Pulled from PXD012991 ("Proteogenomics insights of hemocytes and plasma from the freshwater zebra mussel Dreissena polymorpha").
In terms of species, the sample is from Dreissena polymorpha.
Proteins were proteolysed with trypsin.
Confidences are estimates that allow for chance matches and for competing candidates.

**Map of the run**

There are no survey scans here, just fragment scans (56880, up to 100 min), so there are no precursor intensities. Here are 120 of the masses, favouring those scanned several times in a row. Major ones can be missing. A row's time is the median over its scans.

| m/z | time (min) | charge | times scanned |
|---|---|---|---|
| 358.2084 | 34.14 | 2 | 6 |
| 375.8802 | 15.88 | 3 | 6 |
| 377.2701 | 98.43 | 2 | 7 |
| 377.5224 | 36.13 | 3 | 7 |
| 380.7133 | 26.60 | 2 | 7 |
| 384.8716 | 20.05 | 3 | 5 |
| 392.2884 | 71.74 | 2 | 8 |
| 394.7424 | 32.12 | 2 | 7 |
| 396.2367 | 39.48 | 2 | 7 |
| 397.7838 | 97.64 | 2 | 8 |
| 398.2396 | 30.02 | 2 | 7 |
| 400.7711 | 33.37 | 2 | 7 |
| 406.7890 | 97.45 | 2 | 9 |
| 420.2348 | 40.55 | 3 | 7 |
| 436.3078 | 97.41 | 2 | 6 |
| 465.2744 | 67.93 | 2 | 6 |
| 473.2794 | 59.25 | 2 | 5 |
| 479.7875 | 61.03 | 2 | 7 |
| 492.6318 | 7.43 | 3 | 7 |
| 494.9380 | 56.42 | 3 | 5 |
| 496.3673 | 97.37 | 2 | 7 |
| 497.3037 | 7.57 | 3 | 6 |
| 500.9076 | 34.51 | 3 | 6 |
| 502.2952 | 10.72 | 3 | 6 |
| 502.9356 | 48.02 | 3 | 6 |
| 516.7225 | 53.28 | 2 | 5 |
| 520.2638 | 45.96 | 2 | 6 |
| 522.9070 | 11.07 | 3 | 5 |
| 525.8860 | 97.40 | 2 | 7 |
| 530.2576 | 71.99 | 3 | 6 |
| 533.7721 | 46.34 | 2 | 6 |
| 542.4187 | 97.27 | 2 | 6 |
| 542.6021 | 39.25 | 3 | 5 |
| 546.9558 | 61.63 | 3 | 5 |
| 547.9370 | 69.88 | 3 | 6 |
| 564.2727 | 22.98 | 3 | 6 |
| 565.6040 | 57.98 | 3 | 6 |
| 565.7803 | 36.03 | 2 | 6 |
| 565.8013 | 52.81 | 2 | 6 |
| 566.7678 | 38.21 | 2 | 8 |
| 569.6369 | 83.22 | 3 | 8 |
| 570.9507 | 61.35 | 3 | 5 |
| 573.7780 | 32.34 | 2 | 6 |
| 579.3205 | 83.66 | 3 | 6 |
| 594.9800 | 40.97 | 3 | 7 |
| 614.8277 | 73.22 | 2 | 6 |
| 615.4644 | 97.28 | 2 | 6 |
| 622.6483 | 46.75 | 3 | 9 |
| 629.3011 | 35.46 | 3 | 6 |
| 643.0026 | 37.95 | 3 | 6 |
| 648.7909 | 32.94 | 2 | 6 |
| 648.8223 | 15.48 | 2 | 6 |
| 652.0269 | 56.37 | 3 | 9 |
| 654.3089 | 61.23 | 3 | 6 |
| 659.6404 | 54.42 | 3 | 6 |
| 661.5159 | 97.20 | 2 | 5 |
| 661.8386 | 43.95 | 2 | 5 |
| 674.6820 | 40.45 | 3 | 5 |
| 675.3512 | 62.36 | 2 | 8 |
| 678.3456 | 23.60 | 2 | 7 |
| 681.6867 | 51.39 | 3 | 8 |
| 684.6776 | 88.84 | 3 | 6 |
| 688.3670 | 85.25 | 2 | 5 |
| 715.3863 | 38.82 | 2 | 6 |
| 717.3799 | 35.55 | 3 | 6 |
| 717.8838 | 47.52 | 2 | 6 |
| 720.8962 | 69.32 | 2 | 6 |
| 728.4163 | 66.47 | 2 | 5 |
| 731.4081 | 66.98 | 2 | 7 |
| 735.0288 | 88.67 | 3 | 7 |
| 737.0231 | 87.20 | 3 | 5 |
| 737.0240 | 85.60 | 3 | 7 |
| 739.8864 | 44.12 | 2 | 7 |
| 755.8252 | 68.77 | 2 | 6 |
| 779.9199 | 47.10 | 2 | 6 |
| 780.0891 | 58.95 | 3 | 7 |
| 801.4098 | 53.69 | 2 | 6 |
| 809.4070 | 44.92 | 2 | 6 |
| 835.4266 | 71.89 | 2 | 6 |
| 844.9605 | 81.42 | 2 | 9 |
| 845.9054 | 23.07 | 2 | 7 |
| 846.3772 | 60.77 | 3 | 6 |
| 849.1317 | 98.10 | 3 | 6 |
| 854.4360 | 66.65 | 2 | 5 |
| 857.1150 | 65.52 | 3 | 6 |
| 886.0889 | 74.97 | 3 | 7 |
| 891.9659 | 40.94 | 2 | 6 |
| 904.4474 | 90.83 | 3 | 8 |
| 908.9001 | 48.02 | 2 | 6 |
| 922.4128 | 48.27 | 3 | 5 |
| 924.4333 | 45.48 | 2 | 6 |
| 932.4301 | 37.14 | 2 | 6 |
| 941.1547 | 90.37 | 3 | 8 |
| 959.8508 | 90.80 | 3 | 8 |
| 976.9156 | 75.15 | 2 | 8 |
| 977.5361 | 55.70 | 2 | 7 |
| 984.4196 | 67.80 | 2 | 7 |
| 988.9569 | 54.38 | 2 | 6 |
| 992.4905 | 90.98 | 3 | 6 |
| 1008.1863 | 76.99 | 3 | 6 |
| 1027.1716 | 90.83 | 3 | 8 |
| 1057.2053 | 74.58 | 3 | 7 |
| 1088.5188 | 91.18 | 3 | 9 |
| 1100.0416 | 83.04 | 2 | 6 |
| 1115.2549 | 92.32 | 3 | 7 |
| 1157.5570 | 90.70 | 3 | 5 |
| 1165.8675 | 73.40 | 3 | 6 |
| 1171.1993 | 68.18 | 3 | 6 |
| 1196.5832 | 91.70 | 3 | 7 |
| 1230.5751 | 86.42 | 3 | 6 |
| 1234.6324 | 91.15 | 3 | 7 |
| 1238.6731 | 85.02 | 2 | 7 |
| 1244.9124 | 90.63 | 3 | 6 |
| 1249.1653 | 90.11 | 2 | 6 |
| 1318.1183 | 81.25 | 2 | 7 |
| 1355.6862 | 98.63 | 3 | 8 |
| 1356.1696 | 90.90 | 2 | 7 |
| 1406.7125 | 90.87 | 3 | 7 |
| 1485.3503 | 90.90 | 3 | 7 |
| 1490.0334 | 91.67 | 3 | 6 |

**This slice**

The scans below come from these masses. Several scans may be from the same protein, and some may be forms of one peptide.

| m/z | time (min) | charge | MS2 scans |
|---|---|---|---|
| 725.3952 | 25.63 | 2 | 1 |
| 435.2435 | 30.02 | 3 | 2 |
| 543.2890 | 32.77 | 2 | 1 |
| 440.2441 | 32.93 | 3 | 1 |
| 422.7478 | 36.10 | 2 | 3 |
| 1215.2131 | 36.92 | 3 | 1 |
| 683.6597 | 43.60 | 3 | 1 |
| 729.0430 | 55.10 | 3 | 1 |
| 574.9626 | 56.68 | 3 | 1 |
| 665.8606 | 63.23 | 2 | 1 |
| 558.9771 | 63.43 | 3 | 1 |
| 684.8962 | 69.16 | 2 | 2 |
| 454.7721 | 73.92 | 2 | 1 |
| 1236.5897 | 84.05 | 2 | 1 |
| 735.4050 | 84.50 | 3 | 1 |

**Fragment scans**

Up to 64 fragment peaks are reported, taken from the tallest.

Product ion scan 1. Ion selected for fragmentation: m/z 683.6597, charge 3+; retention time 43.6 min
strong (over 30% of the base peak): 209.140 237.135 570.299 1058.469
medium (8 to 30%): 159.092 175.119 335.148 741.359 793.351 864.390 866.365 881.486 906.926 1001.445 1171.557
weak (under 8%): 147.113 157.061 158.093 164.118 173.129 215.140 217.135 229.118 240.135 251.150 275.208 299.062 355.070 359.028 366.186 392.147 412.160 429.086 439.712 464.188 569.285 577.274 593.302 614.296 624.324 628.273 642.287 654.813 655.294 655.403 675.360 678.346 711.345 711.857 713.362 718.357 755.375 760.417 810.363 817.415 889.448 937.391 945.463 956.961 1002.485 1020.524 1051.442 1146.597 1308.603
First choice: HVFEDLHLGHASEIEC(cam)R (almost certain, 99%)
Source protein: Phosphotransferase (DPMN_066705, A0A9D3YWT8)
Peak assignments: 175.119 (y1), 335.148 (y2), 464.188 (y3), 577.274 (y4), 793.351 (y6), 864.390 (y7), 1001.445 (y8), 1058.469 (y9), 1171.557 (y10), 1308.603 (y11), 654.813 (y11++), 711.345 (y12++), 906.926 (y15++), 237.135 (b2), 628.273 (b5), 741.359 (b6), 439.712 (b7++), 593.302 (b10++), 158.093 (y1-NH3), 366.186 (b3-H2O), 209.140 (a2), 713.362 (a6), 229.118 (DL internal), 251.150 (LH internal), 392.147 (FED internal)

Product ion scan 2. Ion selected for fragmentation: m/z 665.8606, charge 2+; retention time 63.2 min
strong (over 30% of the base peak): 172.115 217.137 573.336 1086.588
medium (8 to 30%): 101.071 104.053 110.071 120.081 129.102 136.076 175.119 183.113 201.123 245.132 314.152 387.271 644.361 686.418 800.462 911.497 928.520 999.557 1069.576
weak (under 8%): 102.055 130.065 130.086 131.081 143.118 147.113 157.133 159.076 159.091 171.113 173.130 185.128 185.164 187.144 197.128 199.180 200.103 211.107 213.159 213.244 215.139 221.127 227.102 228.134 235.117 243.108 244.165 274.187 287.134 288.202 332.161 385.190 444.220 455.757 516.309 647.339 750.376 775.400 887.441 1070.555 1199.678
First choice: MISAQNLGEIVR (almost certain, 99%)
Source protein: Phosphotransferase (DPMN_066705, A0A9D3YWT8)
Peak assignments: 175.119 (y1), 274.187 (y2), 387.271 (y3), 516.309 (y4), 573.336 (y5), 686.418 (y6), 800.462 (y7), 928.520 (y8), 999.557 (y9), 1086.588 (y10), 1199.678 (y11), 245.132 (b2), 332.161 (b3), 911.497 (y8-NH3), 455.757 (y8-H2O++), 314.152 (b3-H2O), 385.190 (b4-H2O), 217.137 (a2), 131.081 (SA-CO internal), 143.118 (LG-CO internal), 159.076 (SA internal), 171.113 (LG internal), 173.130 (IS-CO internal), 183.113 (IS-H2O internal), 185.164 (IV-CO internal), 200.103 (AQ internal), 201.123 (IS internal), 213.159 (IV internal), 228.134 (NL internal), 243.108 (QN internal), 287.134 (SAQ internal), 101.071 (immonium Q), 102.055 (immonium E), 104.053 (immonium M)

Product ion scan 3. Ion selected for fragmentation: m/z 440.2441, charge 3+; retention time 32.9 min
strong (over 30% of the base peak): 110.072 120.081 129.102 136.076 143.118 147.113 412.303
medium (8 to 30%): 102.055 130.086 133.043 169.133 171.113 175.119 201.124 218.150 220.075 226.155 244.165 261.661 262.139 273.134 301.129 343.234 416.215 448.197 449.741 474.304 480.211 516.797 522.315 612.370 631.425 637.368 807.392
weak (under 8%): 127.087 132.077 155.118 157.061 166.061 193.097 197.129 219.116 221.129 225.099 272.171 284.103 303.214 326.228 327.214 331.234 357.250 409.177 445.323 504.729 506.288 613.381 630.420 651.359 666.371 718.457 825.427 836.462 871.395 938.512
First choice: GLDPVSHPTAPVK with an M+1 precursor (highly likely, 95%)
Source protein: Phosphotransferase (DPMN_066705, A0A9D3YWT8)
Peak assignments: 147.113 (y1), 343.234 (y3), 612.370 (y6), 836.462 (y8), 516.797 (y10++), 171.113 (b2), 129.102 (y1-H2O), 130.086 (y1-NH3), 143.118 (a2), 110.072 (immonium H)

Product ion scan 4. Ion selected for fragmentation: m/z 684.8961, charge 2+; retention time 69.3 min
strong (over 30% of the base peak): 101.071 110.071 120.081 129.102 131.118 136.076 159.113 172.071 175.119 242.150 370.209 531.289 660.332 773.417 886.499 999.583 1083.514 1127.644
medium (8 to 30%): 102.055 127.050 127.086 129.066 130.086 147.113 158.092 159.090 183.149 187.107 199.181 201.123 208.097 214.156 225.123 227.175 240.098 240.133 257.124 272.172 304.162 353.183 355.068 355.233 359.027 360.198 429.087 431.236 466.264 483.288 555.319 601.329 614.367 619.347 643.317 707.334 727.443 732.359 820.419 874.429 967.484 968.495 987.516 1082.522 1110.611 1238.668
First choice: IQQLLLENLER (almost certain, 99%)
Source protein: Phosphotransferase (DPMN_066705, A0A9D3YWT8)
Peak assignments: 175.119 (y1), 304.162 (y2), 531.289 (y4), 660.332 (y5), 773.417 (y6), 886.499 (y7), 999.583 (y8), 1127.644 (y9), 242.150 (b2), 370.209 (b3), 483.288 (b4), 158.092 (y1-NH3), 1110.611 (y9-NH3), 555.319 (y9-H2O++), 1238.668 (y10-NH3), 619.347 (y10-H2O++), 225.123 (b2-NH3), 353.183 (b3-NH3), 466.264 (b4-NH3), 214.156 (a2), 199.181 (LL-CO internal), 227.175 (LL internal), 257.124 (QQ internal), 355.233 (QLL internal), 101.071 (immonium Q), 102.055 (immonium E)

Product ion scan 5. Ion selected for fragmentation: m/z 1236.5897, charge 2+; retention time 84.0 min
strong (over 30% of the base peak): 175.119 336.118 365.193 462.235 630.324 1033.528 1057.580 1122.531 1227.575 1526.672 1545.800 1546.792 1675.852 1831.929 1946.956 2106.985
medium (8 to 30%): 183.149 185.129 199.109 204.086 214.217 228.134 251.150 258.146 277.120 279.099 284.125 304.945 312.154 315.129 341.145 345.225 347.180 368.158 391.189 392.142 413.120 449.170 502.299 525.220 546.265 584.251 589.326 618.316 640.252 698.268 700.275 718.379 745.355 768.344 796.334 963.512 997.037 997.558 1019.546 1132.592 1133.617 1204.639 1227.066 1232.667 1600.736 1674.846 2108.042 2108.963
First choice: NLHC(cam)DGVEGQ(deam)EVVAMLEEAITR with an M+1 precursor (more likely than not, 75%); or NLHC(cam)DGVEGQEVVAMLEEAITR with an M+2 precursor (less likely, 15%)
Deamidation and a 13C precursor both add about 1 Da.
Source protein: Phosphotransferase (DPMN_066705, A0A9D3YWT8)
Peak assignments for the first candidate: 175.119 (y1), 589.326 (y5), 718.379 (y6), 1033.528 (y9), 1132.592 (y10), 1546.792 (y14), 1675.852 (y15), 1831.929 (y17), 1946.956 (y18), 2106.985 (y19), 1122.531 (y20++), 228.134 (b2), 365.193 (b3), 525.220 (b4), 640.252 (b5), 796.334 (b7), 347.180 (b3-H2O), 768.344 (a7), 1227.066 (precursor-H2O++), 1227.575 (precursor-NH3++), 185.129 (AI internal), 251.150 (LH internal)

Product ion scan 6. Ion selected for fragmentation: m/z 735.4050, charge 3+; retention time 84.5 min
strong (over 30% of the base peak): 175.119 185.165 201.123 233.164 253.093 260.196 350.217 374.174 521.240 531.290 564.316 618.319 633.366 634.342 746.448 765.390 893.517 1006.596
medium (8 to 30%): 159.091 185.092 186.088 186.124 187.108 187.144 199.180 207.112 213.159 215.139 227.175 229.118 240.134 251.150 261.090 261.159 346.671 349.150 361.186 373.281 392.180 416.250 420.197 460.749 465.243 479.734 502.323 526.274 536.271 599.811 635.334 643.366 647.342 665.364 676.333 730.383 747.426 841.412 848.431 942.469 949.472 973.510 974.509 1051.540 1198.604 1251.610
First choice: VLHDVTKEEFIFIMEILK (almost certain, 99%)
Source protein: Apoptosis inhibitor 5 (DPMN_007104, A0A9D4RW05)
Peak assignments: 260.196 (y2), 373.281 (y3), 187.144 (y3++), 502.323 (y4), 633.366 (y5), 746.448 (y6), 893.517 (y7), 1006.596 (y8), 213.159 (b2), 350.217 (b3), 465.243 (b4), 564.316 (b5), 665.364 (b6), 1051.540 (b9), 526.274 (b9++), 1198.604 (b10), 599.811 (b10++), 647.342 (b6-H2O), 185.165 (a2), 374.174 (IME internal), 521.240 (FIME internal)

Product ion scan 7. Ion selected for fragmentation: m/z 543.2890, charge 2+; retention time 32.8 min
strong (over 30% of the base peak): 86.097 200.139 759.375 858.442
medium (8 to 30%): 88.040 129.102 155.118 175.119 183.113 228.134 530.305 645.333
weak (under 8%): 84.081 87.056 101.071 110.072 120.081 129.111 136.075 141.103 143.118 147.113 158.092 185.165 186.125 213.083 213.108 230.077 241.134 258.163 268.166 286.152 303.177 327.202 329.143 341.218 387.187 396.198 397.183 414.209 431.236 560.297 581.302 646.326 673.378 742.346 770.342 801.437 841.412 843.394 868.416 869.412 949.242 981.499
First choice: NIVNDVQQR (almost certain, 99%)
Source protein: L-type lectin-like domain-containing protein (DPMN_140559, A0A9D4JGT0)
Peak assignments: 175.119 (y1), 303.177 (y2), 431.236 (y3), 530.305 (y4), 645.333 (y5), 759.375 (y6), 858.442 (y7), 228.134 (b2), 327.202 (b3), 158.092 (y1-NH3), 286.152 (y2-NH3), 414.209 (y3-NH3), 742.346 (y6-NH3), 841.412 (y7-NH3), 87.056 (a1), 200.139 (a2), 230.077 (ND internal), 329.143 (VND internal), 86.097 (immonium L/I), 88.040 (immonium D), 101.071 (immonium Q)

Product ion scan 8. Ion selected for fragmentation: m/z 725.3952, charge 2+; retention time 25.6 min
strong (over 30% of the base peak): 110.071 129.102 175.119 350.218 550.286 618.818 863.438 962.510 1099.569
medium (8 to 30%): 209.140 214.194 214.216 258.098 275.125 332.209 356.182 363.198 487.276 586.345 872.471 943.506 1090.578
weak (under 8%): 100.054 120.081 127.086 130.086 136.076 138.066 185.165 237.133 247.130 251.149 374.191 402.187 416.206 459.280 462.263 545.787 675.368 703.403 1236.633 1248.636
First choice: VLHHVC(cam)QIVSTR with an M+1 precursor (almost certain, 99%)
Source protein: Phosphotransferase (DPMN_066705, A0A9D3YWT8)
Peak assignments: 175.119 (y1), 363.198 (y3), 462.263 (y4), 703.403 (y6), 863.438 (y7), 962.510 (y8), 1099.569 (y9), 550.286 (y9++), 1236.633 (y10), 618.818 (y10++), 675.368 (y11++), 350.218 (b3), 487.276 (b4), 586.345 (b5), 332.209 (b3-H2O), 185.165 (a2), 459.280 (a4), 209.140 (HV-CO internal), 237.133 (HV internal), 247.130 (HH-CO internal), 251.149 (LH internal), 275.125 (HH internal), 374.191 (HHV internal), 110.071 (immonium H)

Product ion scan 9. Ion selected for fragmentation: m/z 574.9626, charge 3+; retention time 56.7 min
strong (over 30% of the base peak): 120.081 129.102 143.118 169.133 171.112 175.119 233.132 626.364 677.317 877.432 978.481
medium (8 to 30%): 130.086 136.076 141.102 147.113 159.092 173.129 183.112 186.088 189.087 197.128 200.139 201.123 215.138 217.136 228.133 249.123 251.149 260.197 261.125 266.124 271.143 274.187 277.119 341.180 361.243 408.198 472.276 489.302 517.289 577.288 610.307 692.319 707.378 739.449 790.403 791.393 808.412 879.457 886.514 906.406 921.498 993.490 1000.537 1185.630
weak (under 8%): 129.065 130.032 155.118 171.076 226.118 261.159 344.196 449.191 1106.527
First choice: M(ox)IFEGQNFIHQTLK with an M+1 precursor (almost certain, 99%)
Source protein: L-type lectin-like domain-containing protein (DPMN_140559, A0A9D4JGT0)
Peak assignments: 147.113 (y1), 260.197 (y2), 361.243 (y3), 489.302 (y4), 626.364 (y5), 739.449 (y6), 886.514 (y7), 1185.630 (y10), 261.125 (b2), 408.198 (b3), 129.102 (y1-H2O), 130.086 (y1-NH3), 472.276 (y4-NH3), 197.128 (b2-CH4SO), 344.196 (b3-CH4SO), 233.132 (a2), 120.081 (immonium F)

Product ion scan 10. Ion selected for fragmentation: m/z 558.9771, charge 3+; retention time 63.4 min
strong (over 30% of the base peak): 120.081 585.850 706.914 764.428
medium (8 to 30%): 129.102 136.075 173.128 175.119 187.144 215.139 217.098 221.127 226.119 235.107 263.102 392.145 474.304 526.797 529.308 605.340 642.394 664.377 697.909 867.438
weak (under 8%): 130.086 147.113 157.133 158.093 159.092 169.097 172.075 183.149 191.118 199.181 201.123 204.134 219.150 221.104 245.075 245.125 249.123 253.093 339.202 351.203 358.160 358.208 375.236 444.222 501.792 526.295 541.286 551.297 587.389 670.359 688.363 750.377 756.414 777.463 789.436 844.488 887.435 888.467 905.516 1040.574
First choice: FDELLGRQELVLSR (almost certain, 99%)
Source protein: L-type lectin-like domain-containing protein (DPMN_140559, A0A9D4JGT0)
Peak assignments: 175.119 (y1), 375.236 (y3), 474.304 (y4), 587.389 (y5), 844.488 (y7), 529.308 (y9++), 585.850 (y10++), 642.394 (y11++), 706.914 (y12++), 764.428 (y13++), 263.102 (b2), 392.145 (b3), 158.093 (y1-NH3), 245.125 (y2-NH3), 358.208 (y3-NH3), 697.909 (y12-H2O++), 235.107 (a2), 173.128 (LS-CO internal), 201.123 (LS internal), 245.075 (DE internal), 358.160 (DEL internal), 120.081 (immonium F)

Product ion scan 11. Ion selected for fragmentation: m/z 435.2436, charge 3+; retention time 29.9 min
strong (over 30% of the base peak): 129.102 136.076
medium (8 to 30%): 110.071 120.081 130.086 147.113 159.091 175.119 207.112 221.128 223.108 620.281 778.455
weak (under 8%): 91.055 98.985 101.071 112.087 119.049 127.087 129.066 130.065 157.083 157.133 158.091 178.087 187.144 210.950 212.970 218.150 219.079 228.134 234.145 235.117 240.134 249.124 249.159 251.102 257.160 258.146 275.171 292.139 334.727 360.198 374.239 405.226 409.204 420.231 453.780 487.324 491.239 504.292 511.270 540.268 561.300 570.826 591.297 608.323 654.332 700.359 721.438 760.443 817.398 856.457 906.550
First choice: YSFKGPHIVQK (almost certain, 99%)
Source protein: L-type lectin-like domain-containing protein (DPMN_140559, A0A9D4JGT0)
Peak assignments: 147.113 (y1), 275.171 (y2), 374.239 (y3), 487.324 (y4), 721.438 (y6), 778.455 (y7), 906.550 (y8), 453.780 (y8++), 570.826 (y10++), 251.102 (b2), 817.398 (b7), 409.204 (b7++), 129.102 (y1-H2O), 130.086 (y1-NH3), 257.160 (y2-H2O), 258.146 (y2-NH3), 223.108 (a2), 228.134 (VQ internal), 235.117 (PH internal), 292.139 (GPH internal), 405.226 (GPHI internal), 101.071 (immonium Q), 110.071 (immonium H), 120.081 (immonium F), 136.076 (immonium Y)

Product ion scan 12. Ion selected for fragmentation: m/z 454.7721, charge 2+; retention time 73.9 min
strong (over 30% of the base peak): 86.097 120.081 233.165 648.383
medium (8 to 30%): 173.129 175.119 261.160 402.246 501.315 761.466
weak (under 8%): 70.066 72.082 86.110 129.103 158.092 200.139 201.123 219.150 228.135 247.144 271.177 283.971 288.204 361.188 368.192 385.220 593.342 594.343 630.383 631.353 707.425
First choice: FLFVNLR (almost certain, 98%)
Source protein: Apoptosis inhibitor 5 (DPMN_007104, A0A9D4RW05)
Peak assignments: 175.119 (y1), 288.204 (y2), 402.246 (y3), 501.315 (y4), 648.383 (y5), 761.466 (y6), 261.160 (b2), 158.092 (y1-NH3), 271.177 (y2-NH3), 385.220 (y3-NH3), 631.353 (y5-NH3), 233.165 (a2), 200.139 (NL-CO internal), 219.150 (FV-CO internal), 228.135 (NL internal), 247.144 (FV internal), 361.188 (FVN internal), 72.082 (immonium V), 86.097 (immonium L/I), 120.081 (immonium F)

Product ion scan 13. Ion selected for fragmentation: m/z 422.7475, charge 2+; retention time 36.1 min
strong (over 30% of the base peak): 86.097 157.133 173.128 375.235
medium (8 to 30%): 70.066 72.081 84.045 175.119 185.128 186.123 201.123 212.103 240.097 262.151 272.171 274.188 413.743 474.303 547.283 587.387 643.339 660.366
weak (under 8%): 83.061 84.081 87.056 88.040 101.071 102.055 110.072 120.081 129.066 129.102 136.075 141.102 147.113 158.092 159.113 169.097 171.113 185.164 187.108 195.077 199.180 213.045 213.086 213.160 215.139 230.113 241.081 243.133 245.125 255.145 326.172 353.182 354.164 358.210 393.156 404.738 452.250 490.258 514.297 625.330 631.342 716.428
Compared with scan 10, the neutral mass is about 830.43 Da lighter. Shared peaks include scan 10's y1, y3, y4 and y5.
First choice: QELVLSR (almost certain, 99%)
Source protein: L-type lectin-like domain-containing protein (DPMN_140559, A0A9D4JGT0)
Peak assignments: 175.119 (y1), 262.151 (y2), 375.235 (y3), 474.303 (y4), 587.387 (y5), 716.428 (y6), 158.092 (y1-NH3), 245.125 (y2-NH3), 358.210 (y3-NH3), 240.097 (b2-H2O), 241.081 (b2-NH3), 353.182 (b3-H2O), 354.164 (b3-NH3), 452.250 (b4-H2O), 101.071 (a1), 230.113 (a2), 413.743 (precursor-H2O++), 173.128 (LS-CO internal), 185.164 (LV-CO internal), 201.123 (LS internal), 213.160 (LV internal), 215.139 (EL-CO internal), 243.133 (EL internal), 72.081 (immonium V), 84.045 (immonium E-H2O), 86.097 (immonium L/I), 102.055 (immonium E)

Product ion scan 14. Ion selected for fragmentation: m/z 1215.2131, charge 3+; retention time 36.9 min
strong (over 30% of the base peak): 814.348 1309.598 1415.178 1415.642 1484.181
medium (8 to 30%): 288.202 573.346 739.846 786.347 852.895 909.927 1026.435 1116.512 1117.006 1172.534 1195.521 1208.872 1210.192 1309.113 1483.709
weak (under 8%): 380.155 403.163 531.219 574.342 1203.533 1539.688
First choice: EYQQQHPDKQ(deam)EHFENPENAYENQADRELR (about even, 55%); or EYQQQHPDKQEHFEN(deam)PENAYENQADRELR (less likely, 15%); or EYQQQHPDKQEHFENPENAYENQADRELR with an M+1 precursor (less likely, 10%)
Deamidation and a 13C precursor both add about 1 Da.
Source protein: L-type lectin-like domain-containing protein (DPMN_140559, A0A9D4JGT0), if the peptide is right
Peak assignments for the first candidate: 288.202 (y2), 573.346 (y4), 739.846 (y12++), 852.895 (y14++), 909.927 (y15++), 1116.512 (y18++), 1309.598 (y21++), 1415.642 (y23++), 1484.181 (y24++), 814.348 (b6), 1026.435 (b8), 1172.534 (y19-NH3++), 1539.688 (y25-NH3++), 403.163 (b3-H2O), 531.219 (b4-H2O), 1117.006 (y18++ 13C)

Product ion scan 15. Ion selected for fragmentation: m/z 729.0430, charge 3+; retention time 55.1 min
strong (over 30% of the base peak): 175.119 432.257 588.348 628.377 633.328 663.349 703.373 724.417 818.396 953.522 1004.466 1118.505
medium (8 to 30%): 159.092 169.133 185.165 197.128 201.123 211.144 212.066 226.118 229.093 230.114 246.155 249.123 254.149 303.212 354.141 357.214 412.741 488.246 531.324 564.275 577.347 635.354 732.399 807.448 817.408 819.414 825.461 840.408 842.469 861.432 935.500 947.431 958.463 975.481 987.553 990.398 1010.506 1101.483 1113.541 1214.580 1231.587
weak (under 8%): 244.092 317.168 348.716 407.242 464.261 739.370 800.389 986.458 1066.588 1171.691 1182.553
First choice: GVLHGLFTQINGEDDGVREK with an M+1 precursor (almost certain, 99%)
Source protein: Apoptosis inhibitor 5 (DPMN_007104, A0A9D4RW05)
Peak assignments: 432.257 (y3), 531.324 (y4), 588.348 (y5), 703.373 (y6), 818.396 (y7), 947.431 (y8), 1004.466 (y9), 1118.505 (y10), 1231.587 (y11), 407.242 (b4), 464.261 (b5), 577.347 (b6), 724.417 (b7), 825.461 (b8), 953.522 (b9), 1066.588 (b10), 800.389 (y7-H2O), 986.458 (y9-H2O), 1101.483 (y10-NH3), 1214.580 (y11-NH3), 807.448 (b8-H2O), 935.500 (b9-H2O), 1010.506 (b19-H2O++), 230.114 (TQ internal), 249.123 (FT internal)

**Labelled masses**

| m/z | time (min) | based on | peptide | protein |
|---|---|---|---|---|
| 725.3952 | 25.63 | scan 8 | VLHHVC(cam)QIVSTR with an M+1 precursor | Phosphotransferase (A0A9D3YWT8) |
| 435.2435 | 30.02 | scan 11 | YSFKGPHIVQK | L-type lectin-like domain-containing protein (A0A9D4JGT0) |
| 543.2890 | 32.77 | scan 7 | NIVNDVQQR | L-type lectin-like domain-containing protein (A0A9D4JGT0) |
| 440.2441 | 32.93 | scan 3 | GLDPVSHPTAPVK with an M+1 precursor | Phosphotransferase (A0A9D3YWT8) |
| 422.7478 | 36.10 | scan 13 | QELVLSR | L-type lectin-like domain-containing protein (A0A9D4JGT0) |
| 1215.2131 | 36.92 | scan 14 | EYQQQHPDKQ(deam)EHFENPENAYENQADRELR (uncertain) | L-type lectin-like domain-containing protein (A0A9D4JGT0), if the peptide is right |
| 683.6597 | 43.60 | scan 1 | HVFEDLHLGHASEIEC(cam)R | Phosphotransferase (A0A9D3YWT8) |
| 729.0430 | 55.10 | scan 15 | GVLHGLFTQINGEDDGVREK with an M+1 precursor | Apoptosis inhibitor 5 (A0A9D4RW05) |
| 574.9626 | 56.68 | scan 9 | M(ox)IFEGQNFIHQTLK with an M+1 precursor | L-type lectin-like domain-containing protein (A0A9D4JGT0) |
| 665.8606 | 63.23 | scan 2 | MISAQNLGEIVR | Phosphotransferase (A0A9D3YWT8) |
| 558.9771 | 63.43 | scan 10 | FDELLGRQELVLSR | L-type lectin-like domain-containing protein (A0A9D4JGT0) |
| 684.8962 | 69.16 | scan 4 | IQQLLLENLER | Phosphotransferase (A0A9D3YWT8) |
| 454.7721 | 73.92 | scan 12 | FLFVNLR | Apoptosis inhibitor 5 (A0A9D4RW05) |
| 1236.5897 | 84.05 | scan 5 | NLHC(cam)DGVEGQ(deam)EVVAMLEEAITR with an M+1 precursor (uncertain) | Phosphotransferase (A0A9D3YWT8) |
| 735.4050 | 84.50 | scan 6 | VLHDVTKEEFIFIMEILK | Apoptosis inhibitor 5 (A0A9D4RW05) |

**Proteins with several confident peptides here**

- Scans 1, 2, 3, 4, 5 and 8: 6 peptides of Phosphotransferase (DPMN_066705, A0A9D3YWT8). These scans cover residues 98-121, 233-254, 358-369 and 417-445 of its 573 residues.
- Scans 6, 12 and 15: 3 peptides of Apoptosis inhibitor 5 (DPMN_007104, A0A9D4RW05). These scans cover residues 133-152, 156-162 and 184-201 of its 298 residues.
- Scans 7, 9, 10, 11 and 13: 5 peptides of L-type lectin-like domain-containing protein (DPMN_140559, A0A9D4JGT0). These scans cover residues 28-38, 316-329, 335-348 and 400-408 of its 509 residues. Scan 14 may belong here too.